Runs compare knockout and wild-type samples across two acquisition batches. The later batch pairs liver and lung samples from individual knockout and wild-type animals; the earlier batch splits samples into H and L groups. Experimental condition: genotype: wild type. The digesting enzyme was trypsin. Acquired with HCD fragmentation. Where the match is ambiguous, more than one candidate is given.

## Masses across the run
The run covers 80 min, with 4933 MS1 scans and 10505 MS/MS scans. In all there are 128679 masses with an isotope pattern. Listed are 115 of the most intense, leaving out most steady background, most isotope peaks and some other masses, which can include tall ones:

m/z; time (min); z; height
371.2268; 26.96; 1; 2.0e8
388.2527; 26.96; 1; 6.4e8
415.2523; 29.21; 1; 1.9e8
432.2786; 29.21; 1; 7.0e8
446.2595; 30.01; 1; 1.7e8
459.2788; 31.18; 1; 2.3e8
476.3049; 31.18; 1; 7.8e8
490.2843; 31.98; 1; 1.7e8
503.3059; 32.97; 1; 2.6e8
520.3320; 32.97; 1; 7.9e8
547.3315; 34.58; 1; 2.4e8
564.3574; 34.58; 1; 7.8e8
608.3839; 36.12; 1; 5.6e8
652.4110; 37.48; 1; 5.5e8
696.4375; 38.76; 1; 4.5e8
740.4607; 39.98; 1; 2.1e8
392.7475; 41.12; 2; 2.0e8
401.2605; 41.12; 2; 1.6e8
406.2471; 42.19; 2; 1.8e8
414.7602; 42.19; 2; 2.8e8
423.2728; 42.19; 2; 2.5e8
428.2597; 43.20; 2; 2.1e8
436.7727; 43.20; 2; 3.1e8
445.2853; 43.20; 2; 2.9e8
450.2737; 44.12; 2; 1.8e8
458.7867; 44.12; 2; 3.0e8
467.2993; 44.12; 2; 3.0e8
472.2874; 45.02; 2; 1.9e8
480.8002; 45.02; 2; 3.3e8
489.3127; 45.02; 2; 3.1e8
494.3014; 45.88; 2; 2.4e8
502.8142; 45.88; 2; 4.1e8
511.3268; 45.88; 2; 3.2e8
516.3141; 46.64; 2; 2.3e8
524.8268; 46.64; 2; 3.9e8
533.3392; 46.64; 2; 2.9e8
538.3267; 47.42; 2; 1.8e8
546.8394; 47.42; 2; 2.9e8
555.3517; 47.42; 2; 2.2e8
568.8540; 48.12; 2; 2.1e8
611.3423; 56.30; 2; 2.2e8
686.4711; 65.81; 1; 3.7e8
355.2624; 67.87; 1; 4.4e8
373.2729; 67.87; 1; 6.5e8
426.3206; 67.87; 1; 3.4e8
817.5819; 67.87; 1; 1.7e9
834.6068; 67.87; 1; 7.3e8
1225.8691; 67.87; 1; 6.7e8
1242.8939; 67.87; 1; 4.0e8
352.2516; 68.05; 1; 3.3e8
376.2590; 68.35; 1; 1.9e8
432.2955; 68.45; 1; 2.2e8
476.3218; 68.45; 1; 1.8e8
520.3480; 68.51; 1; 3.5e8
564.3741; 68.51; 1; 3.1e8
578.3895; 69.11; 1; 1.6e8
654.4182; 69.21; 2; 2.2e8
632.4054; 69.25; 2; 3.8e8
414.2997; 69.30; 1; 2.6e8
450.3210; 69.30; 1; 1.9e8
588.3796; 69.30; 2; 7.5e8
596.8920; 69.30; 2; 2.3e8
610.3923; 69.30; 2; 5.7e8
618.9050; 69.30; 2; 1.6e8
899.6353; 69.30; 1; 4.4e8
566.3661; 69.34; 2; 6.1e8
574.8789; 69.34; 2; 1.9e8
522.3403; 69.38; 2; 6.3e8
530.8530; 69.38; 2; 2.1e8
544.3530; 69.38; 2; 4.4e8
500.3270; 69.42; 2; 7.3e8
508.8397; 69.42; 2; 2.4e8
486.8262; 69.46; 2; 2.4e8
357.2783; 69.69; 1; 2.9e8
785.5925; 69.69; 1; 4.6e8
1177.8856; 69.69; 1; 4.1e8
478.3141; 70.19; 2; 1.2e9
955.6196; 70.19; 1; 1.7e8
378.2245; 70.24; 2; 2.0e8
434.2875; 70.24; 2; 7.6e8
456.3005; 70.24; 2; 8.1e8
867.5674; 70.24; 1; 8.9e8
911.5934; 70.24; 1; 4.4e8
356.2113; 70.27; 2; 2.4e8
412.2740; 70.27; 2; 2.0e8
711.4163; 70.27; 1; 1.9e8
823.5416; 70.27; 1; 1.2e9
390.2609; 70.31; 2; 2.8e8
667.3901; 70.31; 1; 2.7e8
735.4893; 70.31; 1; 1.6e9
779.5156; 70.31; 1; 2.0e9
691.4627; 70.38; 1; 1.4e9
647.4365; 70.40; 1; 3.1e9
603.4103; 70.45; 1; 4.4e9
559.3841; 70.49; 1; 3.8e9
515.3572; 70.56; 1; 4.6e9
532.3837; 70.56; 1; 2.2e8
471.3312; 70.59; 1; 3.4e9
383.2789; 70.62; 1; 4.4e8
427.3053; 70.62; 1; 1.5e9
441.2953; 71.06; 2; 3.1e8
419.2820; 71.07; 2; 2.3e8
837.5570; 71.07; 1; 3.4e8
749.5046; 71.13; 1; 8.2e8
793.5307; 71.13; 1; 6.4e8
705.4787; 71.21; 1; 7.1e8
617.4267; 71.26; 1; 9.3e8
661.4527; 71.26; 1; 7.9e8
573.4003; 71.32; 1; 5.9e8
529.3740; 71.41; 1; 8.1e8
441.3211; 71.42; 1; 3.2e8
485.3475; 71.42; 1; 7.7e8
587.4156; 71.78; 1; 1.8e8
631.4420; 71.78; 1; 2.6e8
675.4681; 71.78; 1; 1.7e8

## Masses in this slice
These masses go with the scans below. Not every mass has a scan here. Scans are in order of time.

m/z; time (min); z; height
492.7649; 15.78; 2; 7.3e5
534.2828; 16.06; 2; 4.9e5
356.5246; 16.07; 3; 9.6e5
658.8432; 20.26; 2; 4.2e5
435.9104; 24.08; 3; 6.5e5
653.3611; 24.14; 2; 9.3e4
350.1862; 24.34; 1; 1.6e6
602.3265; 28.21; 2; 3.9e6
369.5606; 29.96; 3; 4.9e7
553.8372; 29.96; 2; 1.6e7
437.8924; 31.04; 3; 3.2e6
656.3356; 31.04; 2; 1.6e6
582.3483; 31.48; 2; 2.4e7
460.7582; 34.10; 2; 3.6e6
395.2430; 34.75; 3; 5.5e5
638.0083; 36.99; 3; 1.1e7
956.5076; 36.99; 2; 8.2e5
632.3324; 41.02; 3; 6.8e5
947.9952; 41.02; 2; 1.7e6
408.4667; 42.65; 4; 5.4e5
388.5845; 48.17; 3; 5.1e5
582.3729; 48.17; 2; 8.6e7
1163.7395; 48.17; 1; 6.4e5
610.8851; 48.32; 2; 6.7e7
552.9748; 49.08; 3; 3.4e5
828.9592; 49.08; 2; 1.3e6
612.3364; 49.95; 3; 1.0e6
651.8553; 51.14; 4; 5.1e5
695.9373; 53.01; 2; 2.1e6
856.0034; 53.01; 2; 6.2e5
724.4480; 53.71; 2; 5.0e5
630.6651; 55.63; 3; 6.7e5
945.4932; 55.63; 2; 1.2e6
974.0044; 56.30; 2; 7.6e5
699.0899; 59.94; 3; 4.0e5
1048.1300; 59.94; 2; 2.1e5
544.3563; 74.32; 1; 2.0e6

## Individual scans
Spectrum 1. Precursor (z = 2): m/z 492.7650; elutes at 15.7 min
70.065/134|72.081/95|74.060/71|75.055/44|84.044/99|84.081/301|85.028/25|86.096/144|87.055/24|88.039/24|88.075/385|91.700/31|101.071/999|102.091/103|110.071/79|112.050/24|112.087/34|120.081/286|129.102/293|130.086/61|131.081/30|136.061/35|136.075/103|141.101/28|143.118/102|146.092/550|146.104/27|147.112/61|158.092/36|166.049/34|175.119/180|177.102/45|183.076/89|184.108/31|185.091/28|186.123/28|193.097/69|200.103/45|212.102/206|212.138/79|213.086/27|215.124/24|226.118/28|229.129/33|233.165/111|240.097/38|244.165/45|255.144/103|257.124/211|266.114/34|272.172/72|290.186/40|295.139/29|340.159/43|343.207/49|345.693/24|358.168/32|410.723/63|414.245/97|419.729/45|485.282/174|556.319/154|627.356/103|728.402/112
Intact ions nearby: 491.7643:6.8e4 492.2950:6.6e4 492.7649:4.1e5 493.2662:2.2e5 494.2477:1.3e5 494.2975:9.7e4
Rank 1: GAQTAAAAAPR - 99%
Fragment matches:
70.065/134 immonium P|72.081/95 ?|74.060/71 immonium T|75.055/44 ?|84.044/99 immonium Q-NH3|84.081/301 ?|85.028/25 ?|86.096/144 ?|87.055/24 ?|88.039/24 ?|88.075/385 ?|91.700/31 ?|101.071/999 a2|102.091/103 ?|110.071/79 ?|112.050/24 ?|112.087/34 immonium R-NH3|120.081/286 ?|129.102/293 ?|130.086/61 ?|131.081/30 ?|136.061/35 ?|136.075/103 ?|141.101/28 ?|143.118/102 ?|146.092/550 ?|146.104/27 ?|147.112/61 ?|158.092/36 y1-NH3|166.049/34 ?|175.119/180 y1|177.102/45 ?|183.076/89 ?|184.108/31 ?|185.091/28 ?|186.123/28 ?|193.097/69 ?|200.103/45 ?|212.102/206 ?|212.138/79 ?|213.086/27 ?|215.124/24 ?|226.118/28 ?|229.129/33 a3|233.165/111 ?|240.097/38 b3-NH3|244.165/45 ?|255.144/103 y2-NH3|257.124/211 b3|266.114/34 ?|272.172/72 y2|290.186/40 ?|295.139/29 ?|340.159/43 b4-H2O|343.207/49 y3|345.693/24 ?|358.168/32 b4|410.723/63 ?|414.245/97 y4|419.729/45 y9-H2O²⁺|485.282/174 y5|556.319/154 y6|627.356/103 y7|728.402/112 y8

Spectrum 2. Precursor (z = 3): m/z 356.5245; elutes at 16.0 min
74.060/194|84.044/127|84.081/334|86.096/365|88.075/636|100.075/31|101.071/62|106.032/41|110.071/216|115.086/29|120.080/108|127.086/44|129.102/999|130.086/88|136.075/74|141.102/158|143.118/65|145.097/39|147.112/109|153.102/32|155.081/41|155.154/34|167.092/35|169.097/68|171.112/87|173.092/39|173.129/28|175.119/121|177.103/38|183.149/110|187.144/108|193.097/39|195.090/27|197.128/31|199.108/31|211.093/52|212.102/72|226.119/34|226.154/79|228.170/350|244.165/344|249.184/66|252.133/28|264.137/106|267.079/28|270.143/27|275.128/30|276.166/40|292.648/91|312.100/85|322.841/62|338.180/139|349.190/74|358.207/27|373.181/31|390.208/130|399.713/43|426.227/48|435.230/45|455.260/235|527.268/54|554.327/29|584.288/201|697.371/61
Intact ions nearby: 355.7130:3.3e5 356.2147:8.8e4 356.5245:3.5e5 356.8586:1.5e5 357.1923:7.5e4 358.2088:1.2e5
Rank 1: TPATLGHNTR - 99%
Fragment matches:
74.060/194 a1|84.044/127 ?|84.081/334 ?|86.096/365 immonium L/I|88.075/636 ?|100.075/31 ?|101.071/62 ?|106.032/41 ?|110.071/216 immonium H|115.086/29 ?|120.080/108 ?|127.086/44 ?|129.102/999 ?|130.086/88 ?|136.075/74 ?|141.102/158 ?|143.118/65 ?|145.097/39 ?|147.112/109 ?|153.102/32 ?|155.081/41 ?|155.154/34 ?|167.092/35 ?|169.097/68 ?|171.112/87 a2|173.092/39 ?|173.129/28 ?|175.119/121 y1|177.103/38 ?|183.149/110 ?|187.144/108 ?|193.097/39 ?|195.090/27 ?|197.128/31 ?|199.108/31 b2|211.093/52 ?|212.102/72 ?|226.119/34 ?|226.154/79 ?|228.170/350 ?|244.165/344 ?|249.184/66 ?|252.133/28 b3-H2O|264.137/106 y4²⁺|267.079/28 ?|270.143/27 b3|275.128/30 ?|276.166/40 y2|292.648/91 y5²⁺|312.100/85 ?|322.841/62 y9³⁺|338.180/139 ?|349.190/74 y6²⁺|358.207/27 ?|373.181/31 y3-NH3|390.208/130 y3|399.713/43 y7²⁺|426.227/48 y8-H2O²⁺|435.230/45 y8²⁺|455.260/235 ?|527.268/54 y4|554.327/29 ?|584.288/201 y5|697.371/61 y6

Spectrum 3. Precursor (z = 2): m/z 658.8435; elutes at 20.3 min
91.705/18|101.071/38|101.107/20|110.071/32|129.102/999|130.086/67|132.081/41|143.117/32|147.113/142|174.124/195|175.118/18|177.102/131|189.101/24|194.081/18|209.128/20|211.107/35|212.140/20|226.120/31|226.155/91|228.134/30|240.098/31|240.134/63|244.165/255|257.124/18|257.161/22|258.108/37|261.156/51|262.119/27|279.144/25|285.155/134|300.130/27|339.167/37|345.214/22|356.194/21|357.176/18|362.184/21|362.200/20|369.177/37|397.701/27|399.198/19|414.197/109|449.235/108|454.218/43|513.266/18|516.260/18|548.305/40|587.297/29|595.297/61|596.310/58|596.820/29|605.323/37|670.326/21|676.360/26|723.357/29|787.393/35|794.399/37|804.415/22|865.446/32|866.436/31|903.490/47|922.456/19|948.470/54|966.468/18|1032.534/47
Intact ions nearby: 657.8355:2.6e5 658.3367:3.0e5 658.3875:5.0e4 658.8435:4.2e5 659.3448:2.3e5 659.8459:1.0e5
Rank 1: (cam)-VQEVQQVSTNK - 75% or something unlisted - 25%
Fragment matches:
91.705/18 ?|101.071/38 immonium Q|101.107/20 immonium K|110.071/32 ?|129.102/999 a1|130.086/67 y1-NH3|132.081/41 ?|143.117/32 ?|147.113/142 y1|174.124/195 ?|175.118/18 ?|177.102/131 ?|189.101/24 ?|194.081/18 ?|209.128/20 ?|211.107/35 ?|212.140/20 ?|226.120/31 ?|226.155/91 ?|228.134/30 int(VQ)|240.098/31 int(QE-H2O)|240.134/63 ?|244.165/255 ?|257.124/18 int(QQ)|257.161/22 a2|258.108/37 int(QE)|261.156/51 y2|262.119/27 ?|279.144/25 ?|285.155/134 b2|300.130/27 ?|339.167/37 int(QEV-H2O)|345.214/22 ?|356.194/21 int(VQQ)|357.176/18 int(QEV)|362.184/21 ?|362.200/20 y3|369.177/37 ?|397.701/27 ?|399.198/19 ?|414.197/109 b3|449.235/108 y4|454.218/43 ?|513.266/18 b4|516.260/18 ?|548.305/40 y5|587.297/29 ?|595.297/61 ?|596.310/58 ?|596.820/29 ?|605.323/37 ?|670.326/21 ?|676.360/26 y6|723.357/29 ?|787.393/35 y7-NH3|794.399/37 ?|804.415/22 y7|865.446/32 ?|866.436/31 ?|903.490/47 y8|922.456/19 ?|948.470/54 ?|966.468/18 ?|1032.534/47 y9

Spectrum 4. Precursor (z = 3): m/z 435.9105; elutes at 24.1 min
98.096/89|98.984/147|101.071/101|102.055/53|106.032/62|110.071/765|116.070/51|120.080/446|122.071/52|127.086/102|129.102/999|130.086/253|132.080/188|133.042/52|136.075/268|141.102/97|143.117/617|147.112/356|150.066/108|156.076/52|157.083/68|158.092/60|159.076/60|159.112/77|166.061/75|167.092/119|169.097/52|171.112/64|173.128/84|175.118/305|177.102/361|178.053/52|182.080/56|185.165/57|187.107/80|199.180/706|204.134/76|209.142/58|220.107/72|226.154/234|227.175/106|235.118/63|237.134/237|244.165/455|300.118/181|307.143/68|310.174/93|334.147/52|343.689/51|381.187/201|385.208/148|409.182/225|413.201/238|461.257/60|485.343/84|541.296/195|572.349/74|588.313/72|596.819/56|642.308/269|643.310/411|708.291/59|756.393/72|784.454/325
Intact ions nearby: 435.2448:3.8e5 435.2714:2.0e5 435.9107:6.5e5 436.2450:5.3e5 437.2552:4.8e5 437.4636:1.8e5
Rank 1: IGDVHPSDLKPK - 99%
Fragment matches:
98.096/89 ?|98.984/147 ?|101.071/101 ?|102.055/53 ?|106.032/62 ?|110.071/765 immonium H|116.070/51 ?|120.080/446 ?|122.071/52 ?|127.086/102 ?|129.102/999 y1-H2O|130.086/253 y1-NH3|132.080/188 ?|133.042/52 ?|136.075/268 ?|141.102/97 ?|143.117/617 a2|147.112/356 y1|150.066/108 ?|156.076/52 ?|157.083/68 ?|158.092/60 ?|159.076/60 ?|159.112/77 ?|166.061/75 ?|167.092/119 ?|169.097/52 ?|171.112/64 b2|173.128/84 ?|175.118/305 ?|177.102/361 ?|178.053/52 ?|182.080/56 ?|185.165/57 ?|187.107/80 ?|199.180/706 ?|204.134/76 ?|209.142/58 ?|220.107/72 ?|226.154/234 y2-H2O|227.175/106 ?|235.118/63 ?|237.134/237 ?|244.165/455 y2|300.118/181 int(PSD)|307.143/68 ?|310.174/93 ?|334.147/52 ?|343.689/51 ?|381.187/201 ?|385.208/148 b4|409.182/225 int(GDVH)|413.201/238 int(PSDL)|461.257/60 y8²⁺|485.343/84 y4|541.296/195 int(PSDLK)|572.349/74 ?|588.313/72 ?|596.819/56 y11²⁺|642.308/269 ?|643.310/411 ?|708.291/59 ?|756.393/72 ?|784.454/325 y7

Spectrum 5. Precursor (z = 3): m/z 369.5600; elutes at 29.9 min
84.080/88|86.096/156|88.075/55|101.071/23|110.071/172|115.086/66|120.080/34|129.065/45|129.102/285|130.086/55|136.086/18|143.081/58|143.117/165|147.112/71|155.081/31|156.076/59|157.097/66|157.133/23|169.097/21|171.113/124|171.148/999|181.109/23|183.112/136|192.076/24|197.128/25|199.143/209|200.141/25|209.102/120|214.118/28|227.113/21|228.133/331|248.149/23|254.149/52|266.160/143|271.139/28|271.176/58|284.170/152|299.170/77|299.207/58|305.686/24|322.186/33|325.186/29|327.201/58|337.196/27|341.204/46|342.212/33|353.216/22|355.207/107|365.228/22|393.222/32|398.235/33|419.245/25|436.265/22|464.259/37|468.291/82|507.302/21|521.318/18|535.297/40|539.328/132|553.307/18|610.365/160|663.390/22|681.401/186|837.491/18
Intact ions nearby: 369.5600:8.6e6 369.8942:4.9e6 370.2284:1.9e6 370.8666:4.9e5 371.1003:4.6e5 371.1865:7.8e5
Rank 1: VVAGVAAALAHK - 99%
Fragment matches:
84.080/88 immonium K-NH3|86.096/156 immonium L/I|88.075/55 ?|101.071/23 int(AG-CO)|110.071/172 immonium H|115.086/66 int(AA-CO)|120.080/34 ?|129.065/45 int(AG)|129.102/285 y1-H2O|130.086/55 y1-NH3|136.086/18 ?|143.081/58 int(AA)|143.117/165 int(VA-CO)|147.112/71 y1|155.081/31 ?|156.076/59 ?|157.097/66 int(GV)|157.133/23 ?|169.097/21 ?|171.113/124 int(VA)|171.148/999 a2|181.109/23 int(AH-CO)|183.112/136 ?|192.076/24 ?|197.128/25 ?|199.143/209 b2|200.141/25 ?|209.102/120 int(AH)|214.118/28 int(AAA)|227.113/21 ?|228.133/331 int(VAG)|248.149/23 ?|254.149/52 ?|266.160/143 y2-H2O|271.139/28 ?|271.176/58 ?|284.170/152 y2|299.170/77 int(AGVA)|299.207/58 a4|305.686/24 y6²⁺|322.186/33 int(LAH)|325.186/29 ?|327.201/58 b4|337.196/27 y3-H2O|341.204/46 y7²⁺|342.212/33 ?|353.216/22 ?|355.207/107 y3|365.228/22 ?|393.222/32 int(ALAH)|398.235/33 ?|419.245/25 y9²⁺|436.265/22 ?|464.259/37 ?|468.291/82 y4|507.302/21 ?|521.318/18 ?|535.297/40 ?|539.328/132 y5|553.307/18 ?|610.365/160 y6|663.390/22 ?|681.401/186 y7|837.491/18 y9

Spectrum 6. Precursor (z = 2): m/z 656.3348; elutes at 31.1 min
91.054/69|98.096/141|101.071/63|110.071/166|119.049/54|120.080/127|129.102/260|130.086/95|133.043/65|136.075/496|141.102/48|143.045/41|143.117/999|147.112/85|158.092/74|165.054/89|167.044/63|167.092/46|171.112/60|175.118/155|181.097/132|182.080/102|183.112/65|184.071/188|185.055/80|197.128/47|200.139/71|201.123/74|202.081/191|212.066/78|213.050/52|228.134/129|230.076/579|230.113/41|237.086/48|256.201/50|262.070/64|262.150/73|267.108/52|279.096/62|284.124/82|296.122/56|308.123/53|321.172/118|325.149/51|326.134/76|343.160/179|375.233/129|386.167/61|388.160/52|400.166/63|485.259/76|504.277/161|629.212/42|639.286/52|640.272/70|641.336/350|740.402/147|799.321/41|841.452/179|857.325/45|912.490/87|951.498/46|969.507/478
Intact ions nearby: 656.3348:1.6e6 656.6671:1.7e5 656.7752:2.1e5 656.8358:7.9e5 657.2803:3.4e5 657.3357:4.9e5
Rank 1: NDIGATVHELSR - 99%
Fragment matches:
91.054/69 ?|98.096/141 ?|101.071/63 ?|110.071/166 immonium H|119.049/54 ?|120.080/127 ?|129.102/260 ?|130.086/95 ?|133.043/65 ?|136.075/496 ?|141.102/48 ?|143.045/41 ?|143.117/999 int(IG-CO)|147.112/85 ?|158.092/74 y1-NH3|165.054/89 ?|167.044/63 ?|167.092/46 ?|171.112/60 int(IG)|175.118/155 y1|181.097/132 ?|182.080/102 ?|183.112/65 int(TV-H2O)|184.071/188 ?|185.055/80 ?|197.128/47 ?|200.139/71 ?|201.123/74 int(TV)|202.081/191 a2|212.066/78 b2-H2O|213.050/52 b2-NH3|228.134/129 ?|230.076/579 b2|230.113/41 int(GAT)|237.086/48 ?|256.201/50 ?|262.070/64 ?|262.150/73 y2|267.108/52 int(HE)|279.096/62 ?|284.124/82 ?|296.122/56 ?|308.123/53 ?|321.172/118 ?|325.149/51 b3-H2O|326.134/76 b3-NH3|343.160/179 b3|375.233/129 y3|386.167/61 ?|388.160/52 ?|400.166/63 ?|485.259/76 y9²⁺|504.277/161 y4|629.212/42 ?|639.286/52 ?|640.272/70 ?|641.336/350 y5|740.402/147 y6|799.321/41 ?|841.452/179 y7|857.325/45 ?|912.490/87 y8|951.498/46 y9-H2O|969.507/478 y9

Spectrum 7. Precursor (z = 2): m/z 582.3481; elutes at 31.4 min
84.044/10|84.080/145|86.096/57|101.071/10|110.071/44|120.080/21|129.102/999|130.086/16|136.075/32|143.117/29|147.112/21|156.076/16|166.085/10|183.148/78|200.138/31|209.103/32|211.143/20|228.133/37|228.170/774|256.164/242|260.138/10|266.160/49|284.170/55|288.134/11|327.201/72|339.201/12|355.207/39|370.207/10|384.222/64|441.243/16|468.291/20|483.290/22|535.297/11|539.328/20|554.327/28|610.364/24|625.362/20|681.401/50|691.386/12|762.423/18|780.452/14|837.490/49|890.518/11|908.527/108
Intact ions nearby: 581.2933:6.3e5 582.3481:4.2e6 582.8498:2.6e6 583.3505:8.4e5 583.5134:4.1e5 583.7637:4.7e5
Against scan 5, this peptide measures about 57.02 Da heavier. Shared peaks include scan 5's y1, y2, y3, y4, y5, y6, y7 and y9. Shifted by that mass: that scan's b2 to 256.164, b4 to 384.222.
Rank 1: (cam)-VVAGVAAALAHK - 75% or something unlisted - 25%
Fragment matches:
84.044/10 ?|84.080/145 immonium K-NH3|86.096/57 immonium L/I|101.071/10 ?|110.071/44 immonium H|120.080/21 ?|129.102/999 a1|130.086/16 y1-NH3|136.075/32 ?|143.117/29 ?|147.112/21 y1|156.076/16 ?|166.085/10 ?|183.148/78 ?|200.138/31 ?|209.103/32 int(AH)|211.143/20 ?|228.133/37 int(VAG)|228.170/774 a2|256.164/242 b2|260.138/10 ?|266.160/49 y2-H2O|284.170/55 y2|288.134/11 ?|327.201/72 b3|339.201/12 ?|355.207/39 y3|370.207/10 ?|384.222/64 b4|441.243/16 ?|468.291/20 y4|483.290/22 b5|535.297/11 ?|539.328/20 y5|554.327/28 b6|610.364/24 y6|625.362/20 b7|681.401/50 y7|691.386/12 ?|762.423/18 ?|780.452/14 ?|837.490/49 y9|890.518/11 ?|908.527/108 y10

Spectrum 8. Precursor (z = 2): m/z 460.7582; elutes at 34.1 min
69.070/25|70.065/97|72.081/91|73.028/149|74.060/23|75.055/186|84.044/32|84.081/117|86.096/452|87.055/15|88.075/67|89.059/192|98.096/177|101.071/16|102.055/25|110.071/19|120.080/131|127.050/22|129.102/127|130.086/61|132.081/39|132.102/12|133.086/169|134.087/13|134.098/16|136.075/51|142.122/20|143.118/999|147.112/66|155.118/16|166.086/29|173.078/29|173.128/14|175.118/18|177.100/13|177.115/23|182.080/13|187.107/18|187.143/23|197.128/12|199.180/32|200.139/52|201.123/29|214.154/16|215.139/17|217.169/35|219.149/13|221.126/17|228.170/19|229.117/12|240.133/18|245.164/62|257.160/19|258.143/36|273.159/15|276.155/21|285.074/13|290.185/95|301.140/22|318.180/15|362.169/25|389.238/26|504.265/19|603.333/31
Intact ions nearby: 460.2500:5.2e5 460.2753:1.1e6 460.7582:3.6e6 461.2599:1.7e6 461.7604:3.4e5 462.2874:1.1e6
Rank 1: IGFVDELK - 90%
Fragment matches:
69.070/25 ?|70.065/97 ?|72.081/91 immonium V|73.028/149 ?|74.060/23 ?|75.055/186 ?|84.044/32 immonium E-H2O|84.081/117 immonium K-NH3|86.096/452 immonium L/I|87.055/15 ?|88.075/67 ?|89.059/192 ?|98.096/177 ?|101.071/16 ?|102.055/25 immonium E|110.071/19 ?|120.080/131 immonium F|127.050/22 ?|129.102/127 y1-H2O|130.086/61 y1-NH3|132.081/39 ?|132.102/12 ?|133.086/169 ?|134.087/13 ?|134.098/16 ?|136.075/51 ?|142.122/20 ?|143.118/999 a2|147.112/66 y1|155.118/16 ?|166.086/29 ?|173.078/29 ?|173.128/14 ?|175.118/18 ?|177.100/13 ?|177.115/23 ?|182.080/13 ?|187.107/18 ?|187.143/23 ?|197.128/12 ?|199.180/32 ?|200.139/52 ?|201.123/29 ?|214.154/16 ?|215.139/17 ?|217.169/35 ?|219.149/13 ?|221.126/17 ?|228.170/19 ?|229.117/12 ?|240.133/18 ?|245.164/62 ?|257.160/19 ?|258.143/36 ?|273.159/15 ?|276.155/21 ?|285.074/13 ?|290.185/95 a3|301.140/22 ?|318.180/15 b3|362.169/25 int(FVD)|389.238/26 y3|504.265/19 y4|603.333/31 y5

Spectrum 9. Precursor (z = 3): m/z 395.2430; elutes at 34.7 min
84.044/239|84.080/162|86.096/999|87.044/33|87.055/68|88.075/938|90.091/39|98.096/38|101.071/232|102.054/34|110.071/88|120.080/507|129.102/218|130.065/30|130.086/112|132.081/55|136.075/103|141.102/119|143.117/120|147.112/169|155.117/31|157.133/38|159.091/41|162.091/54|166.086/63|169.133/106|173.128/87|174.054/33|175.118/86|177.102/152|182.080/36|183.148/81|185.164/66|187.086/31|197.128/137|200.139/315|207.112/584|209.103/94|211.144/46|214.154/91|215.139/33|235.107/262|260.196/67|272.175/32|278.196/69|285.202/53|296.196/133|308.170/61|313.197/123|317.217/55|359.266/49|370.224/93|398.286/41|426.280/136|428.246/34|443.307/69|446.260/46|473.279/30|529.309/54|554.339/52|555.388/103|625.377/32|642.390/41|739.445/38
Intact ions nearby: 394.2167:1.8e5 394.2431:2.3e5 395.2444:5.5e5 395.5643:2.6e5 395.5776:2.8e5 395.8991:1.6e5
Rank 1: (cam)-RVLQALEGLK - 65% or something unlisted - 35%
Fragment matches:
84.044/239 immonium E-H2O|84.080/162 immonium K-NH3|86.096/999 immonium L/I|87.044/33 ?|87.055/68 ?|88.075/938 ?|90.091/39 ?|98.096/38 ?|101.071/232 immonium Q|102.054/34 immonium E|110.071/88 ?|120.080/507 ?|129.102/218 y1-H2O|130.065/30 ?|130.086/112 y1-NH3|132.081/55 ?|136.075/103 ?|141.102/119 ?|143.117/120 ?|147.112/169 y1|155.117/31 ?|157.133/38 ?|159.091/41 ?|162.091/54 ?|166.086/63 ?|169.133/106 ?|173.128/87 ?|174.054/33 ?|175.118/86 ?|177.102/152 ?|182.080/36 ?|183.148/81 ?|185.164/66 ?|187.086/31 ?|197.128/137 ?|200.139/315 ?|207.112/584 ?|209.103/94 ?|211.144/46 ?|214.154/91 ?|215.139/33 ?|235.107/262 ?|260.196/67 y2|272.175/32 ?|278.196/69 ?|285.202/53 a2|296.196/133 ?|308.170/61 ?|313.197/123 b2|317.217/55 y3|359.266/49 ?|370.224/93 ?|398.286/41 a3|426.280/136 b3|428.246/34 y4-H2O|443.307/69 ?|446.260/46 y4|473.279/30 ?|529.309/54 ?|554.339/52 b4|555.388/103 ?|625.377/32 b5|642.390/41 ?|739.445/38 ?

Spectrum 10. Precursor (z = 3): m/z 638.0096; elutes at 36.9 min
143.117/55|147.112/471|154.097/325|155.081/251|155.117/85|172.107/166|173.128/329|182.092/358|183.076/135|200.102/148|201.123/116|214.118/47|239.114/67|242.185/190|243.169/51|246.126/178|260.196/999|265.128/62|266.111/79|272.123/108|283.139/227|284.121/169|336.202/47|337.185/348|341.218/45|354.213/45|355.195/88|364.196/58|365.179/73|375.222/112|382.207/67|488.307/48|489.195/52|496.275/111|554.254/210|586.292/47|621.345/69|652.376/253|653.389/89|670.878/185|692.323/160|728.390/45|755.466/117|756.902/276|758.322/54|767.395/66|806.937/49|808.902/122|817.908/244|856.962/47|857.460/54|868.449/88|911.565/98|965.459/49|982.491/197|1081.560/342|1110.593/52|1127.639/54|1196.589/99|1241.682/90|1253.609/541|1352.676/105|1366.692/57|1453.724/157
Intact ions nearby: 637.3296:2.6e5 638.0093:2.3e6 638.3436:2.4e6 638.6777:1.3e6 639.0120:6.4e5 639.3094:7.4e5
Rank 1: QATVGDVNTDRPGLLDLK - 99%
Fragment matches:
143.117/55 ?|147.112/471 y1|154.097/325 ?|155.081/251 int(PG)|155.117/85 ?|172.107/166 a2|173.128/329 int(TV-CO)|182.092/358 b2-H2O|183.076/135 b2-NH3|200.102/148 b2|201.123/116 int(TV)|214.118/47 int(VN)|239.114/67 ?|242.185/190 y2-H2O|243.169/51 y2-NH3|246.126/178 ?|260.196/999 y2|265.128/62 ?|266.111/79 ?|272.123/108 int(VGD)|283.139/227 b3-H2O|284.121/169 b3-NH3|336.202/47 ?|337.185/348 ?|341.218/45 ?|354.213/45 ?|355.195/88 ?|364.196/58 ?|365.179/73 ?|375.222/112 y3|382.207/67 b4-H2O|488.307/48 y4|489.195/52 ?|496.275/111 int(PGLLD)|554.254/210 b6-H2O|586.292/47 ?|621.345/69 y11²⁺|652.376/253 ?|653.389/89 ?|670.878/185 y12²⁺|692.323/160 ?|728.390/45 y13²⁺|755.466/117 y7|756.902/276 y14²⁺|758.322/54 ?|767.395/66 ?|806.937/49 ?|808.902/122 ?|817.908/244 b16-H2O²⁺|856.962/47 y16²⁺|857.460/54 y16²⁺+i|868.449/88 ?|911.565/98 y8|965.459/49 ?|982.491/197 ?|1081.560/342 ?|1110.593/52 ?|1127.639/54 y10|1196.589/99 ?|1241.682/90 y11|1253.609/541 ?|1352.676/105 ?|1366.692/57 ?|1453.724/157 ?

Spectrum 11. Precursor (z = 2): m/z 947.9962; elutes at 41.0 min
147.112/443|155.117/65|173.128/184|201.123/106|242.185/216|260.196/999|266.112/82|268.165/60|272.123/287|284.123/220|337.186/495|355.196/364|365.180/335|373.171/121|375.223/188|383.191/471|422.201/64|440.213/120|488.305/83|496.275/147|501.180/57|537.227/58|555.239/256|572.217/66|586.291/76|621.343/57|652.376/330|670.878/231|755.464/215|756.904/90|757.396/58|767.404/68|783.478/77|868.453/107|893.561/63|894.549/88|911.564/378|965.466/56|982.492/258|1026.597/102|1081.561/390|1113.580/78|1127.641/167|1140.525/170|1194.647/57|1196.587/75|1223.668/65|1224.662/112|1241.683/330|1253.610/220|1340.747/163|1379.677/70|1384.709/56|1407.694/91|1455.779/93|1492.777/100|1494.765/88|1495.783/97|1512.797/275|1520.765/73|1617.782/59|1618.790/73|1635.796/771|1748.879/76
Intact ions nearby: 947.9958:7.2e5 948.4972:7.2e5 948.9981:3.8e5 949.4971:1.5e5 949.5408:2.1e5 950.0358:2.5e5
Against scan 10, this peptide measures about 17.03 Da lighter. Shared peaks include that scan's y4, y7, y8, y10, y11, y11²⁺, y12²⁺ and y14²⁺.
Rank 1: (pyro)-QATVGDVNTDRPGLLDLK - 99%
Fragment matches:
147.112/443 y1|155.117/65 ?|173.128/184 int(TV-CO)|201.123/106 int(TV)|242.185/216 y2-H2O|260.196/999 y2|266.112/82 b3-H2O|268.165/60 int(PGL)|272.123/287 int(VGD)|284.123/220 b3|337.186/495 ?|355.196/364 a4|365.180/335 b4-H2O|373.171/121 int(TVGD)|375.223/188 y3|383.191/471 b4|422.201/64 b5-H2O|440.213/120 b5|488.305/83 y4|496.275/147 int(PGLLD)|501.180/57 ?|537.227/58 b6-H2O|555.239/256 b6|572.217/66 ?|586.291/76 ?|621.343/57 y11²⁺|652.376/330 ?|670.878/231 y12²⁺|755.464/215 y7|756.904/90 y14²⁺|757.396/58 ?|767.404/68 ?|783.478/77 ?|868.453/107 ?|893.561/63 y8-H2O|894.549/88 ?|911.564/378 y8|965.466/56 ?|982.492/258 ?|1026.597/102 y9|1081.561/390 ?|1113.580/78 ?|1127.641/167 y10|1140.525/170 b11|1194.647/57 ?|1196.587/75 ?|1223.668/65 y11-H2O|1224.662/112 y11-NH3|1241.683/330 y11|1253.610/220 ?|1340.747/163 y12|1379.677/70 ?|1384.709/56 ?|1407.694/91 b14|1455.779/93 y13|1492.777/100 a15|1494.765/88 ?|1495.783/97 y14-NH3|1512.797/275 y14|1520.765/73 b15|1617.782/59 b16-H2O|1618.790/73 b16-H2O+i|1635.796/771 b16|1748.879/76 b17

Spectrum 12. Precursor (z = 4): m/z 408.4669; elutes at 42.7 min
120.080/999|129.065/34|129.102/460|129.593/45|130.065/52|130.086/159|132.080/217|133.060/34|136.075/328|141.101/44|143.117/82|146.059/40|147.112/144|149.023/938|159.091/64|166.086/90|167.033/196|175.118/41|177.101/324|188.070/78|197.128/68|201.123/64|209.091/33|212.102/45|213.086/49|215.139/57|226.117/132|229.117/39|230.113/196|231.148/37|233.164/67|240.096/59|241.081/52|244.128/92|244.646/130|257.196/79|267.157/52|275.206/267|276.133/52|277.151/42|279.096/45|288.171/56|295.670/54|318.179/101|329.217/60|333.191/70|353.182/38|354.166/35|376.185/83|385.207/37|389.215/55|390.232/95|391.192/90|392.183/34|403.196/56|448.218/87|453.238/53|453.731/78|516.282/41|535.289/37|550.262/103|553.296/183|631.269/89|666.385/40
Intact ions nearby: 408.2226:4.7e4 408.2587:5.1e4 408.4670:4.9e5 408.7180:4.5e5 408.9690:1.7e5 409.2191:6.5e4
Rank 1: (cam)-FKDIFQEIYDKK - 75% or something unlisted - 25%
Fragment matches:
120.080/999 immonium F|129.065/34 ?|129.102/460 y1-H2O|129.593/45 y2-NH3²⁺|130.065/52 ?|130.086/159 y1-NH3|132.080/217 ?|133.060/34 ?|136.075/328 immonium Y|141.101/44 ?|143.117/82 ?|146.059/40 ?|147.112/144 y1|149.023/938 ?|159.091/64 ?|166.086/90 ?|167.033/196 ?|175.118/41 ?|177.101/324 a1|188.070/78 ?|197.128/68 ?|201.123/64 ?|209.091/33 ?|212.102/45 ?|213.086/49 ?|215.139/57 ?|226.117/132 ?|229.117/39 ?|230.113/196 ?|231.148/37 ?|233.164/67 ?|240.096/59 ?|241.081/52 ?|244.128/92 ?|244.646/130 ?|257.196/79 y2-H2O|267.157/52 ?|275.206/267 y2|276.133/52 ?|277.151/42 y4²⁺|279.096/45 ?|288.171/56 ?|295.670/54 ?|318.179/101 ?|329.217/60 ?|333.191/70 b2|353.182/38 ?|354.166/35 ?|376.185/83 int(DIF)|385.207/37 ?|389.215/55 int(IFQ)|390.232/95 y3|391.192/90 ?|392.183/34 ?|403.196/56 ?|448.218/87 b3|453.238/53 y7-H2O²⁺|453.731/78 y7-NH3²⁺|516.282/41 ?|535.289/37 y4-H2O|550.262/103 ?|553.296/183 y4|631.269/89 ?|666.385/40 y5

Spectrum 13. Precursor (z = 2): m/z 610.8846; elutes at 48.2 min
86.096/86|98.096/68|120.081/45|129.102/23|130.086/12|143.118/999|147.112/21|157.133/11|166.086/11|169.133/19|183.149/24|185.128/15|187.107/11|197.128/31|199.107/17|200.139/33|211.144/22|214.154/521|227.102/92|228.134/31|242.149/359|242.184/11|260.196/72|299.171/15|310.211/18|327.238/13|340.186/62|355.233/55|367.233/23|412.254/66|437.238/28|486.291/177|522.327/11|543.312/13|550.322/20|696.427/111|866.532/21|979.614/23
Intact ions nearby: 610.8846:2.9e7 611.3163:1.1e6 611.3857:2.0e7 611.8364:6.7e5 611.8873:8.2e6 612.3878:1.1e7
Rank 1: (cam)-IALGIPLPEIK - 75% or something unlisted - 25%
Fragment matches:
86.096/86 immonium L/I|98.096/68 ?|120.081/45 ?|129.102/23 y1-H2O|130.086/12 y1-NH3|143.118/999 a1|147.112/21 y1|157.133/11 int(AL-CO)|166.086/11 ?|169.133/19 ?|183.149/24 int(IP-CO)|185.128/15 int(AL)|187.107/11 ?|197.128/31 ?|199.107/17 int(PE-CO)|200.139/33 ?|211.144/22 int(IP)|214.154/521 a2|227.102/92 int(PE)|228.134/31 ?|242.149/359 b2|242.184/11 y2-H2O|260.196/72 y2|299.171/15 ?|310.211/18 ?|327.238/13 a3|340.186/62 int(LPE)|355.233/55 b3|367.233/23 ?|412.254/66 b4|437.238/28 int(PLPE)|486.291/177 y4|522.327/11 ?|543.312/13 ?|550.322/20 int(PLPEI)|696.427/111 y6|866.532/21 y8|979.614/23 y9

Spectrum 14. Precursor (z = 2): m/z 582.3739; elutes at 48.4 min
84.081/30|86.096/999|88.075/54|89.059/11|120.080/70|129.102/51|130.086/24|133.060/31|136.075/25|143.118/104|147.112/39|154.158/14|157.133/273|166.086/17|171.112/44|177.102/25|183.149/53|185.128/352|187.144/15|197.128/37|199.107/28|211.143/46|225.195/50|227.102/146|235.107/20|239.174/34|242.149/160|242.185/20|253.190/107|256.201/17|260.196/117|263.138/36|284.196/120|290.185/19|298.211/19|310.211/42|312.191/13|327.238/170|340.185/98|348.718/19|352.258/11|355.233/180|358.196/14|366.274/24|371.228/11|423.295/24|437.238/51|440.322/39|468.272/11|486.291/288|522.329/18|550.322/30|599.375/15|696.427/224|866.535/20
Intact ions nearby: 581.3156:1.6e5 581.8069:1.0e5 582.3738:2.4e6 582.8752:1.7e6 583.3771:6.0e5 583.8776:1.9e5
Rank 1: IALGIPLPEIK - 99%
Fragment matches:
84.081/30 immonium K-NH3|86.096/999 immonium L/I|88.075/54 ?|89.059/11 ?|120.080/70 ?|129.102/51 y1-H2O|130.086/24 y1-NH3|133.060/31 ?|136.075/25 ?|143.118/104 int(LG-CO)|147.112/39 y1|154.158/14 ?|157.133/273 a2|166.086/17 ?|171.112/44 int(LG)|177.102/25 ?|183.149/53 int(IP-CO)|185.128/352 b2|187.144/15 ?|197.128/37 ?|199.107/28 int(PE-CO)|211.143/46 int(IP)|225.195/50 ?|227.102/146 int(PE)|235.107/20 ?|239.174/34 ?|242.149/160 int(ALG)|242.185/20 y2-H2O|253.190/107 ?|256.201/17 ?|260.196/117 y2|263.138/36 ?|284.196/120 int(LGI)|290.185/19 ?|298.211/19 b3|310.211/42 ?|312.191/13 ?|327.238/170 a4|340.185/98 int(LPE)|348.718/19 y6²⁺|352.258/11 ?|355.233/180 b4|358.196/14 ?|366.274/24 ?|371.228/11 y3-H2O|423.295/24 ?|437.238/51 int(PLPE)|440.322/39 ?|468.272/11 ?|486.291/288 y4|522.329/18 ?|550.322/30 int(PLPEI)|599.375/15 y5|696.427/224 y6|866.535/20 y8

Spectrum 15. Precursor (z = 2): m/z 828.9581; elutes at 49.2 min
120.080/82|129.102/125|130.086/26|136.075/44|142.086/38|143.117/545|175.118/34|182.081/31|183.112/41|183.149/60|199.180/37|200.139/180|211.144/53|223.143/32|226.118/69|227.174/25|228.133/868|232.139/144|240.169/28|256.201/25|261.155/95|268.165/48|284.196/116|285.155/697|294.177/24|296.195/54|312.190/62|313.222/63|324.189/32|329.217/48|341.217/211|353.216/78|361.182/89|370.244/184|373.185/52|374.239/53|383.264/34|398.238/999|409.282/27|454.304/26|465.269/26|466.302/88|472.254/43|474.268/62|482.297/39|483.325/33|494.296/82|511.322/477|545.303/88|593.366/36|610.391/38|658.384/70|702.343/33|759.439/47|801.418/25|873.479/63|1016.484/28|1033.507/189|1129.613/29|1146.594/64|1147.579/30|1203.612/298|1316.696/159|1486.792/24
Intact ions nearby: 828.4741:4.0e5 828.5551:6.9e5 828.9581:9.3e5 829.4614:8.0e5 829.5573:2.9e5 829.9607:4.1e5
Rank 1: (cam)-LGILGLC(cam)NTLAIEGR - 85% or something unlisted - 15%
Fragment matches:
120.080/82 ?|129.102/125 ?|130.086/26 ?|136.075/44 ?|142.086/38 ?|143.117/545 a1|175.118/34 y1|182.081/31 ?|183.112/41 ?|183.149/60 ?|199.180/37 int(IL-CO)|200.139/180 a2|211.144/53 ?|223.143/32 ?|226.118/69 ?|227.174/25 int(IL)|228.133/868 b2|232.139/144 y2|240.169/28 ?|256.201/25 ?|261.155/95 ?|268.165/48 ?|284.196/116 int(GIL)|285.155/697 ?|294.177/24 ?|296.195/54 ?|312.190/62 ?|313.222/63 a3|324.189/32 ?|329.217/48 ?|341.217/211 b3|353.216/78 ?|361.182/89 y3|370.244/184 ?|373.185/52 ?|374.239/53 ?|383.264/34 ?|398.238/999 ?|409.282/27 ?|454.304/26 b4|465.269/26 ?|466.302/88 ?|472.254/43 ?|474.268/62 y4|482.297/39 ?|483.325/33 a5|494.296/82 ?|511.322/477 b5|545.303/88 y5|593.366/36 ?|610.391/38 ?|658.384/70 y6|702.343/33 ?|759.439/47 y7|801.418/25 ?|873.479/63 y8|1016.484/28 y9-NH3|1033.507/189 y9|1129.613/29 ?|1146.594/64 y10|1147.579/30 ?|1203.612/298 y11|1316.696/159 y12|1486.792/24 y14

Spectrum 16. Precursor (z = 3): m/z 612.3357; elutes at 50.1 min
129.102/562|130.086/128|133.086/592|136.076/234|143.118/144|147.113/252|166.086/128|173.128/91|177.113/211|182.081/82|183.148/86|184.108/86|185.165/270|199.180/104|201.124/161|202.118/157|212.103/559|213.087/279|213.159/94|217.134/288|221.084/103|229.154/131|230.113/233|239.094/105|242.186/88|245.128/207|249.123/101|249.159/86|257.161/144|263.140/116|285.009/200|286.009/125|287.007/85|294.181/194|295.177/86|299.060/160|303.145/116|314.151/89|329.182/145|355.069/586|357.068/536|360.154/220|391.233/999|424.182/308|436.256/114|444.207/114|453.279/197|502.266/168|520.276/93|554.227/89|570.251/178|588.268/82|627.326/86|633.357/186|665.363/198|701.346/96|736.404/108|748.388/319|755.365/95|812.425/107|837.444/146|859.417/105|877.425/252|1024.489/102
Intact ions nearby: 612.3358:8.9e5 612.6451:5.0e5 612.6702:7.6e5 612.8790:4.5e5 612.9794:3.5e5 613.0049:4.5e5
Rank 1: (cam)-TAVDSGIALLTNFQVTK - 75% or something unlisted - 25%
Fragment matches:
129.102/562 y1-H2O|130.086/128 y1-NH3|133.086/592 ?|136.076/234 ?|143.118/144 ?|147.113/252 y1|166.086/128 ?|173.128/91 ?|177.113/211 ?|182.081/82 ?|183.148/86 ?|184.108/86 ?|185.165/270 ?|199.180/104 ?|201.124/161 ?|202.118/157 a2|212.103/559 b2-H2O|213.087/279 ?|213.159/94 ?|217.134/288 ?|221.084/103 ?|229.154/131 ?|230.113/233 b2|239.094/105 ?|242.186/88 ?|245.128/207 ?|249.123/101 ?|249.159/86 ?|257.161/144 ?|263.140/116 ?|285.009/200 ?|286.009/125 ?|287.007/85 ?|294.181/194 ?|295.177/86 ?|299.060/160 ?|303.145/116 ?|314.151/89 ?|329.182/145 b3|355.069/586 ?|357.068/536 ?|360.154/220 ?|391.233/999 ?|424.182/308 ?|436.256/114 ?|444.207/114 b4|453.279/197 ?|502.266/168 ?|520.276/93 ?|554.227/89 ?|570.251/178 b6-H2O|588.268/82 b6|627.326/86 ?|633.357/186 ?|665.363/198 ?|701.346/96 b7|736.404/108 y6|748.388/319 ?|755.365/95 ?|812.425/107 ?|837.444/146 y7|859.417/105 ?|877.425/252 ?|1024.489/102 ?

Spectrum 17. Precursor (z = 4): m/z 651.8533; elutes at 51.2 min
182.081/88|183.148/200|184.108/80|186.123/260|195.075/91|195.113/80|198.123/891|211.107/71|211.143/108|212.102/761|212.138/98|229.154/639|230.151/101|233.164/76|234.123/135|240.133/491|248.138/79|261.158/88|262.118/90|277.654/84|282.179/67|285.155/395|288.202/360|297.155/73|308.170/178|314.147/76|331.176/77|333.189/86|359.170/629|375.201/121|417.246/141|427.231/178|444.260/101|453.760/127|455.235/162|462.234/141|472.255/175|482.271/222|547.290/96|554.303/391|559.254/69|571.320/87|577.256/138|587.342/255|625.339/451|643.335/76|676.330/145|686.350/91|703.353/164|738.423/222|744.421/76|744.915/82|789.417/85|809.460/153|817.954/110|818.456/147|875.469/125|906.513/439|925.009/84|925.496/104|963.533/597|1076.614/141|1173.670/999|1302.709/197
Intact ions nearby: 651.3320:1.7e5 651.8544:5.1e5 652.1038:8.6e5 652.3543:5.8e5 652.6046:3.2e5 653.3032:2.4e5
Rank 1: (cam)-LNPNFLVDFGKEPLGPALAHELR - 70% or something unlisted - 30%
Fragment matches:
182.081/88 ?|183.148/200 int(PL-CO)|184.108/80 int(NP-CO)|186.123/260 int(GK)|195.075/91 ?|195.113/80 ?|198.123/891 ?|211.107/71 ?|211.143/108 int(PL)|212.102/761 int(NP)|212.138/98 ?|229.154/639 ?|230.151/101 ?|233.164/76 int(FL-CO)|234.123/135 int(NF-CO)|240.133/491 ?|248.138/79 ?|261.158/88 int(FL)|262.118/90 int(NF)|277.654/84 y4²⁺|282.179/67 int(PAL)|285.155/395 b2|288.202/360 y2|297.155/73 ?|308.170/178 ?|314.147/76 ?|331.176/77 ?|333.189/86 int(FGK)|359.170/629 int(PNF)|375.201/121 int(NFL)|417.246/141 y3|427.231/178 ?|444.260/101 ?|453.760/127 y8²⁺|455.235/162 ?|462.234/141 int(FGKE)|472.255/175 int(PNFL)|482.271/222 y9²⁺|547.290/96 ?|554.303/391 y4|559.254/69 ?|571.320/87 int(PNFLV)|577.256/138 ?|587.342/255 y11²⁺|625.339/451 y5|643.335/76 b11-NH3²⁺|676.330/145 ?|686.350/91 int(PNFLVD)|703.353/164 ?|738.423/222 y6|744.421/76 y14²⁺|744.915/82 ?|789.417/85 ?|809.460/153 y7|817.954/110 y15²⁺|818.456/147 y15²⁺+i|875.469/125 y16²⁺|906.513/439 y8|925.009/84 ?|925.496/104 ?|963.533/597 y9|1076.614/141 y10|1173.670/999 y11|1302.709/197 ?

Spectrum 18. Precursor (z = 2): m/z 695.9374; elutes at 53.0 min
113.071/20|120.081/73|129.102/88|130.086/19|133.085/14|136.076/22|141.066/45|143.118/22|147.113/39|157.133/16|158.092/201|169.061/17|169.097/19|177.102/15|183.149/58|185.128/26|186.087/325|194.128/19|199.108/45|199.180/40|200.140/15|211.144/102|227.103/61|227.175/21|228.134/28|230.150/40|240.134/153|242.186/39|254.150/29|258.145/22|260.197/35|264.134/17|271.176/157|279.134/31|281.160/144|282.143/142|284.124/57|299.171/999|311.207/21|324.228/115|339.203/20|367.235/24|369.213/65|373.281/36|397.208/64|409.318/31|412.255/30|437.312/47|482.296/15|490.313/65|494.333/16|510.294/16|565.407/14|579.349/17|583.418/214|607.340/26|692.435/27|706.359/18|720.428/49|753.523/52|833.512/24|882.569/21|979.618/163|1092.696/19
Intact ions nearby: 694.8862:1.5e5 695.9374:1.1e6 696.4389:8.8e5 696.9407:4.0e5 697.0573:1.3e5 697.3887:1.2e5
Rank 1: NALLPEGIPLLLK - 99%
Fragment matches:
113.071/20 ?|120.081/73 ?|129.102/88 y1-H2O|130.086/19 y1-NH3|133.085/14 ?|136.076/22 ?|141.066/45 ?|143.118/22 ?|147.113/39 y1|157.133/16 int(AL-CO)|158.092/201 a2|169.061/17 b2-NH3|169.097/19 ?|177.102/15 ?|183.149/58 int(LP-CO)|185.128/26 int(AL)|186.087/325 b2|194.128/19 ?|199.108/45 int(PE-CO)|199.180/40 int(LL-CO)|200.140/15 ?|211.144/102 int(LP)|227.103/61 int(PE)|227.175/21 int(LL)|228.134/28 ?|230.150/40 ?|240.134/153 ?|242.186/39 y2-H2O|254.150/29 ?|258.145/22 ?|260.197/35 y2|264.134/17 ?|271.176/157 a3|279.134/31 ?|281.160/144 b3-H2O|282.143/142 b3-NH3|284.124/57 int(PEG)|299.171/999 b3|311.207/21 ?|324.228/115 int(LLP)|339.203/20 ?|367.235/24 ?|369.213/65 ?|373.281/36 y3|397.208/64 int(LPEG)|409.318/31 ?|412.255/30 b4|437.312/47 int(IPLL)|482.296/15 ?|490.313/65 y9²⁺|494.333/16 ?|510.294/16 ?|565.407/14 ?|579.349/17 ?|583.418/214 y5|607.340/26 ?|692.435/27 ?|706.359/18 ?|720.428/49 ?|753.523/52 y7|833.512/24 ?|882.569/21 y8|979.618/163 y9|1092.696/19 y10

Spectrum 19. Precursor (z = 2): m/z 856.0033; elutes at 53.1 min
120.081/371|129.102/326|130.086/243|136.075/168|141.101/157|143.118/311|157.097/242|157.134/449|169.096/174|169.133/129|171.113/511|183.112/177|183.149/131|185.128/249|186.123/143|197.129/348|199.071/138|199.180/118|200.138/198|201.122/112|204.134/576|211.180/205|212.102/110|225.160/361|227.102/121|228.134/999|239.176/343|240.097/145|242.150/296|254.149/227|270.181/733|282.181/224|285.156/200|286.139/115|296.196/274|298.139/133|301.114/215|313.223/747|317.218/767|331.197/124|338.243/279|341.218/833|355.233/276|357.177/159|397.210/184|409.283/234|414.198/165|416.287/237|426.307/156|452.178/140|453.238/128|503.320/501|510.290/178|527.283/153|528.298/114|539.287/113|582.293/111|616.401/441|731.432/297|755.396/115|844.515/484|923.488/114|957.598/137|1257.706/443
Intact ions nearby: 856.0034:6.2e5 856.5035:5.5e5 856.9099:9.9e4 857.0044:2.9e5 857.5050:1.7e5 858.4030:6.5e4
Rank 1: unassigned

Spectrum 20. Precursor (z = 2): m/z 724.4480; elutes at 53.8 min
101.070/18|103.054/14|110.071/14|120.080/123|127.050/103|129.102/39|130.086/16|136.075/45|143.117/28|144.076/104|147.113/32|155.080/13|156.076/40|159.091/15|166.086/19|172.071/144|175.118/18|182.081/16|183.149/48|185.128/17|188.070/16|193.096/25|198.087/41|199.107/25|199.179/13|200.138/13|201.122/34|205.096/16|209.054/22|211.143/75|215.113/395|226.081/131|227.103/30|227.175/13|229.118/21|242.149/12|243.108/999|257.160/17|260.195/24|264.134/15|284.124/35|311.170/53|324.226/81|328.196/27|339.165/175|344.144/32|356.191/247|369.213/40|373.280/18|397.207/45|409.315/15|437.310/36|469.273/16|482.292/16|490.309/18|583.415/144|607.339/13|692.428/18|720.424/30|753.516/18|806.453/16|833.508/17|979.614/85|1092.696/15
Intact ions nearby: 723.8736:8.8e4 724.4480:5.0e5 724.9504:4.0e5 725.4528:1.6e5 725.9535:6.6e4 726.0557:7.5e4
Relative to scan 18, this peptide measures about 57.02 Da heavier. The peaks in common include scan 18's y1, y2, y3, y5, y7, y9, y9²⁺ and y10. Shifted by that mass: that scan's b2 to 243.108, b3 to 356.191, b4 to 469.273.
Rank 1: (cam)-NALLPEGIPLLLK - 85% or something unlisted - 15%
Fragment matches:
101.070/18 ?|103.054/14 ?|110.071/14 ?|120.080/123 ?|127.050/103 ?|129.102/39 y1-H2O|130.086/16 y1-NH3|136.075/45 ?|143.117/28 ?|144.076/104 a1|147.113/32 y1|155.080/13 ?|156.076/40 ?|159.091/15 ?|166.086/19 ?|172.071/144 b1|175.118/18 ?|182.081/16 ?|183.149/48 int(LP-CO)|185.128/17 int(AL)|188.070/16 ?|193.096/25 ?|198.087/41 ?|199.107/25 int(PE-CO)|199.179/13 int(LL-CO)|200.138/13 ?|201.122/34 ?|205.096/16 ?|209.054/22 ?|211.143/75 int(LP)|215.113/395 a2|226.081/131 b2-NH3|227.103/30 int(PE)|227.175/13 int(LL)|229.118/21 ?|242.149/12 ?|243.108/999 b2|257.160/17 ?|260.195/24 y2|264.134/15 ?|284.124/35 int(PEG)|311.170/53 ?|324.226/81 int(LLP)|328.196/27 a3|339.165/175 b3-NH3|344.144/32 ?|356.191/247 b3|369.213/40 ?|373.280/18 y3|397.207/45 int(LPEG)|409.315/15 ?|437.310/36 int(IPLL)|469.273/16 b4|482.292/16 ?|490.309/18 y9²⁺|583.415/144 y5|607.339/13 int(PEGIPL)|692.428/18 ?|720.424/30 ?|753.516/18 y7|806.453/16 ?|833.508/17 ?|979.614/85 y9|1092.696/15 y10

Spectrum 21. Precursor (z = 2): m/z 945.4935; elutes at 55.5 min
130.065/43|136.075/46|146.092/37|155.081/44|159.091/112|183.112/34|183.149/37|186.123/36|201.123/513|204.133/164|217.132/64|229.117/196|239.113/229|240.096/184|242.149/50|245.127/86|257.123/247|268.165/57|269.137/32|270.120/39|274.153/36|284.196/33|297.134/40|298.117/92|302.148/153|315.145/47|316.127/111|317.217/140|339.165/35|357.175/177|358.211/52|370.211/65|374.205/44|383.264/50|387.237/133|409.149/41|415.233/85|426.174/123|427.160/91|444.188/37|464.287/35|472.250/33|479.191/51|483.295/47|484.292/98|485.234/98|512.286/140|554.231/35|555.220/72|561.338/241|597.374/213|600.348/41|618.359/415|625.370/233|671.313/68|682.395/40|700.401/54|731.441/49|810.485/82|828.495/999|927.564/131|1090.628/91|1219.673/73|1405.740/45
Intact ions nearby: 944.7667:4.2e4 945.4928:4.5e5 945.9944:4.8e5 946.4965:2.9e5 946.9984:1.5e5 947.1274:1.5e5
Rank 1: DIQQWEYVPLGPFLGK - 99%
Fragment matches:
130.065/43 ?|136.075/46 immonium Y|146.092/37 ?|155.081/44 int(GP)|159.091/112 immonium W|183.112/34 ?|183.149/37 ?|186.123/36 y2-H2O|201.123/513 a2|204.133/164 y2|217.132/64 int(PF-CO)|229.117/196 b2|239.113/229 ?|240.096/184 ?|242.149/50 int(IQ)|245.127/86 int(PF)|257.123/247 int(QQ)|268.165/57 int(PLG)|269.137/32 ?|270.120/39 ?|274.153/36 ?|284.196/33 ?|297.134/40 ?|298.117/92 int(WE-H2O)|302.148/153 int(GPF)|315.145/47 int(QW)|316.127/111 int(WE)|317.217/140 y3|339.165/35 b3-H2O|357.175/177 b3|358.211/52 int(PFL)|370.211/65 ?|374.205/44 ?|383.264/50 ?|387.237/133 ?|409.149/41 ?|415.233/85 int(LGPF)|426.174/123 int(QWE-H2O)|427.160/91 ?|444.188/37 int(QWE)|464.287/35 y4|472.250/33 ?|479.191/51 int(WEY)|483.295/47 ?|484.292/98 ?|485.234/98 b4|512.286/140 int(PLGPF)|554.231/35 ?|555.220/72 ?|561.338/241 y5|597.374/213 ?|600.348/41 ?|618.359/415 y6|625.370/233 int(PLGPFL)|671.313/68 b5|682.395/40 ?|700.401/54 ?|731.441/49 y7|810.485/82 ?|828.495/999 y8|927.564/131 y9|1090.628/91 y10|1219.673/73 y11|1405.740/45 y12

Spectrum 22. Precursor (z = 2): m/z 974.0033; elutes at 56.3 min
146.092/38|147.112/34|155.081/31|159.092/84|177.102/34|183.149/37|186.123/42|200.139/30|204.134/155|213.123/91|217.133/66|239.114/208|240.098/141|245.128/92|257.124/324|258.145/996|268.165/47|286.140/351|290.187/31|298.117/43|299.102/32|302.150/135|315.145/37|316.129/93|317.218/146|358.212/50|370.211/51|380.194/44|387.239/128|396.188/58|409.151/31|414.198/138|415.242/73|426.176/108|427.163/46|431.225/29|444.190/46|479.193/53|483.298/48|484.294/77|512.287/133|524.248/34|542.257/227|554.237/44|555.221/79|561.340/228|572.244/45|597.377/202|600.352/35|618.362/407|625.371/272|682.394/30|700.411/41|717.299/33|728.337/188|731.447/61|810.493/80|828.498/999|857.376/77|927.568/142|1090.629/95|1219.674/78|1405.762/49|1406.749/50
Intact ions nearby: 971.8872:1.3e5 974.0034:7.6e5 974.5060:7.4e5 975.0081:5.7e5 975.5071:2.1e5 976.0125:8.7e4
Compared with scan 21, the neutral mass is about 57.02 Da heavier. The peaks in common include that scan's y5, y6, y7, y8, y9, y10, y11 and y12. Shifted by that mass: scan 21's b2 to 286.140, b3 to 414.198, b4 to 542.257, b5 to 728.337.
Rank 1: (cam)-DIQQWEYVPLGPFLGK - 75% or something unlisted - 25%
Fragment matches:
146.092/38 ?|147.112/34 y1|155.081/31 int(GP)|159.092/84 immonium W|177.102/34 ?|183.149/37 ?|186.123/42 y2-H2O|200.139/30 ?|204.134/155 y2|213.123/91 ?|217.133/66 int(PF-CO)|239.114/208 ?|240.098/141 ?|245.128/92 int(PF)|257.124/324 int(QQ)|258.145/996 a2|268.165/47 int(PLG)|286.140/351 b2|290.187/31 ?|298.117/43 int(WE-H2O)|299.102/32 ?|302.150/135 int(GPF)|315.145/37 int(QW)|316.129/93 int(WE)|317.218/146 y3|358.212/50 int(PFL)|370.211/51 int(IQQ)|380.194/44 ?|387.239/128 ?|396.188/58 b3-H2O|409.151/31 ?|414.198/138 b3|415.242/73 ?|426.176/108 int(QWE-H2O)|427.163/46 ?|431.225/29 ?|444.190/46 int(QWE)|479.193/53 int(WEY)|483.298/48 ?|484.294/77 ?|512.287/133 int(PLGPF)|524.248/34 b4-H2O|542.257/227 b4|554.237/44 ?|555.221/79 ?|561.340/228 y5|572.244/45 int(QQWE)|597.377/202 ?|600.352/35 ?|618.362/407 y6|625.371/272 int(PLGPFL)|682.394/30 ?|700.411/41 ?|717.299/33 ?|728.337/188 b5|731.447/61 y7|810.493/80 ?|828.498/999 y8|857.376/77 b6|927.568/142 y9|1090.629/95 y10|1219.674/78 y11|1405.762/49 y12|1406.749/50 ?

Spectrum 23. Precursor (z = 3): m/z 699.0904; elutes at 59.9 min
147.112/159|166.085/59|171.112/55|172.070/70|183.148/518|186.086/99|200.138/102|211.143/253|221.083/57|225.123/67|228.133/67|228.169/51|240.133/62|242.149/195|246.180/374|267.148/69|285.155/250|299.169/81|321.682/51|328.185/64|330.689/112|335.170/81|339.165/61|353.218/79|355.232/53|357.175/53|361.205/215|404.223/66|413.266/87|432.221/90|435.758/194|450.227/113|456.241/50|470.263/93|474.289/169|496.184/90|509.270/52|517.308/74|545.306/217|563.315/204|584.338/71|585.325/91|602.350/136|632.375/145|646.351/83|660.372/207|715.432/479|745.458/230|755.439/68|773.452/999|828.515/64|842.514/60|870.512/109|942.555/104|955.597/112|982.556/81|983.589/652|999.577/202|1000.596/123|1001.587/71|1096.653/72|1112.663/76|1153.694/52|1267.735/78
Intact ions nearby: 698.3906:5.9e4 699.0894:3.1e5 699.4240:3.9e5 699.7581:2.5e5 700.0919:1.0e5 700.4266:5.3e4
Rank 1: LPPGPTPLPIIGNILQIDVK - 85% or LPPGPTPLPILGNILQLDVK - 10%
These differ only by I and L, which have the same mass.
Fragment matches for the leading candidate:
147.112/159 y1|166.085/59 ?|171.112/55 int(IG)|172.070/70 int(GN)|183.148/518 a2|186.086/99 ?|200.138/102 int(NI-CO)|211.143/253 b2|221.083/57 ?|225.123/67 ?|228.133/67 int(NI)|228.169/51 y2-H2O|240.133/62 ?|242.149/195 int(LQ)|246.180/374 y2|267.148/69 ?|285.155/250 int(IGN)|299.169/81 ?|321.682/51 ?|328.185/64 int(IDV)|330.689/112 ?|335.170/81 ?|339.165/61 ?|353.218/79 ?|355.232/53 int(ILQ)|357.175/53 int(QID)|361.205/215 y3|404.223/66 ?|413.266/87 ?|432.221/90 ?|435.758/194 ?|450.227/113 ?|456.241/50 int(QIDV)|470.263/93 ?|474.289/169 y4|496.184/90 ?|509.270/52 ?|517.308/74 ?|545.306/217 b6-H2O|563.315/204 b6|584.338/71 y5-H2O|585.325/91 y5-NH3|602.350/136 y5|632.375/145 a7|646.351/83 ?|660.372/207 b7|715.432/479 y6|745.458/230 a8|755.439/68 b8-H2O|773.452/999 b8|828.515/64 y7|842.514/60 a9|870.512/109 b9|942.555/104 y8|955.597/112 a10|982.556/81 y9-NH3|983.589/652 b10|999.577/202 y9|1000.596/123 ?|1001.587/71 ?|1096.653/72 ?|1112.663/76 y10|1153.694/52 b12|1267.735/78 b13

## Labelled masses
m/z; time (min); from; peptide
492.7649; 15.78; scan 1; GAQTAAAAAPR
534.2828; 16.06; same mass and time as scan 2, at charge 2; TPATLGHNTR
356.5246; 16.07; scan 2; TPATLGHNTR
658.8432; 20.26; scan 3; (cam)-VQEVQQVSTNK (uncertain)
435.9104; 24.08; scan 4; IGDVHPSDLKPK
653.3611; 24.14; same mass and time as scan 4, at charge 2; IGDVHPSDLKPK
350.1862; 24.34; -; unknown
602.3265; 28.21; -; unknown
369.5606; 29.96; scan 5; VVAGVAAALAHK
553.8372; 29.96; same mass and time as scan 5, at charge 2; VVAGVAAALAHK
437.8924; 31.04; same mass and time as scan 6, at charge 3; NDIGATVHELSR
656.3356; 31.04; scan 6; NDIGATVHELSR
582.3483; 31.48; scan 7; (cam)-VVAGVAAALAHK (uncertain)
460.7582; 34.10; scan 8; IGFVDELK
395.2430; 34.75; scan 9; (cam)-RVLQALEGLK (uncertain)
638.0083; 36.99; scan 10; QATVGDVNTDRPGLLDLK
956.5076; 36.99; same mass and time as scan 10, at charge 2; QATVGDVNTDRPGLLDLK
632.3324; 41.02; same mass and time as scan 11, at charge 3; (pyro)-QATVGDVNTDRPGLLDLK
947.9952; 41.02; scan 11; (pyro)-QATVGDVNTDRPGLLDLK
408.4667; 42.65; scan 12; (cam)-FKDIFQEIYDKK (uncertain)
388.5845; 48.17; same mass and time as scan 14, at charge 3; IALGIPLPEIK
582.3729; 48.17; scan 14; IALGIPLPEIK
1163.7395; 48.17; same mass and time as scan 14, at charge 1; IALGIPLPEIK
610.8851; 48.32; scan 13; (cam)-IALGIPLPEIK (uncertain)
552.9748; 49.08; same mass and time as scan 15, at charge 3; (cam)-LGILGLC(cam)NTLAIEGR
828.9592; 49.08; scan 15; (cam)-LGILGLC(cam)NTLAIEGR
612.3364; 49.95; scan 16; (cam)-TAVDSGIALLTNFQVTK (uncertain)
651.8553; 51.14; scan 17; (cam)-LNPNFLVDFGKEPLGPALAHELR (uncertain)
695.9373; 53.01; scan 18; NALLPEGIPLLLK
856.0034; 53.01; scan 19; unknown
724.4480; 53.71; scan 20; (cam)-NALLPEGIPLLLK
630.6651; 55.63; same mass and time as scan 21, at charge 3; DIQQWEYVPLGPFLGK
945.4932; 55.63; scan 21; DIQQWEYVPLGPFLGK
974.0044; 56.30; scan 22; (cam)-DIQQWEYVPLGPFLGK (uncertain)
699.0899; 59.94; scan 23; LPPGPTPLPIIGNILQIDVK
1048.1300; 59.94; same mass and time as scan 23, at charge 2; LPPGPTPLPIIGNILQIDVK
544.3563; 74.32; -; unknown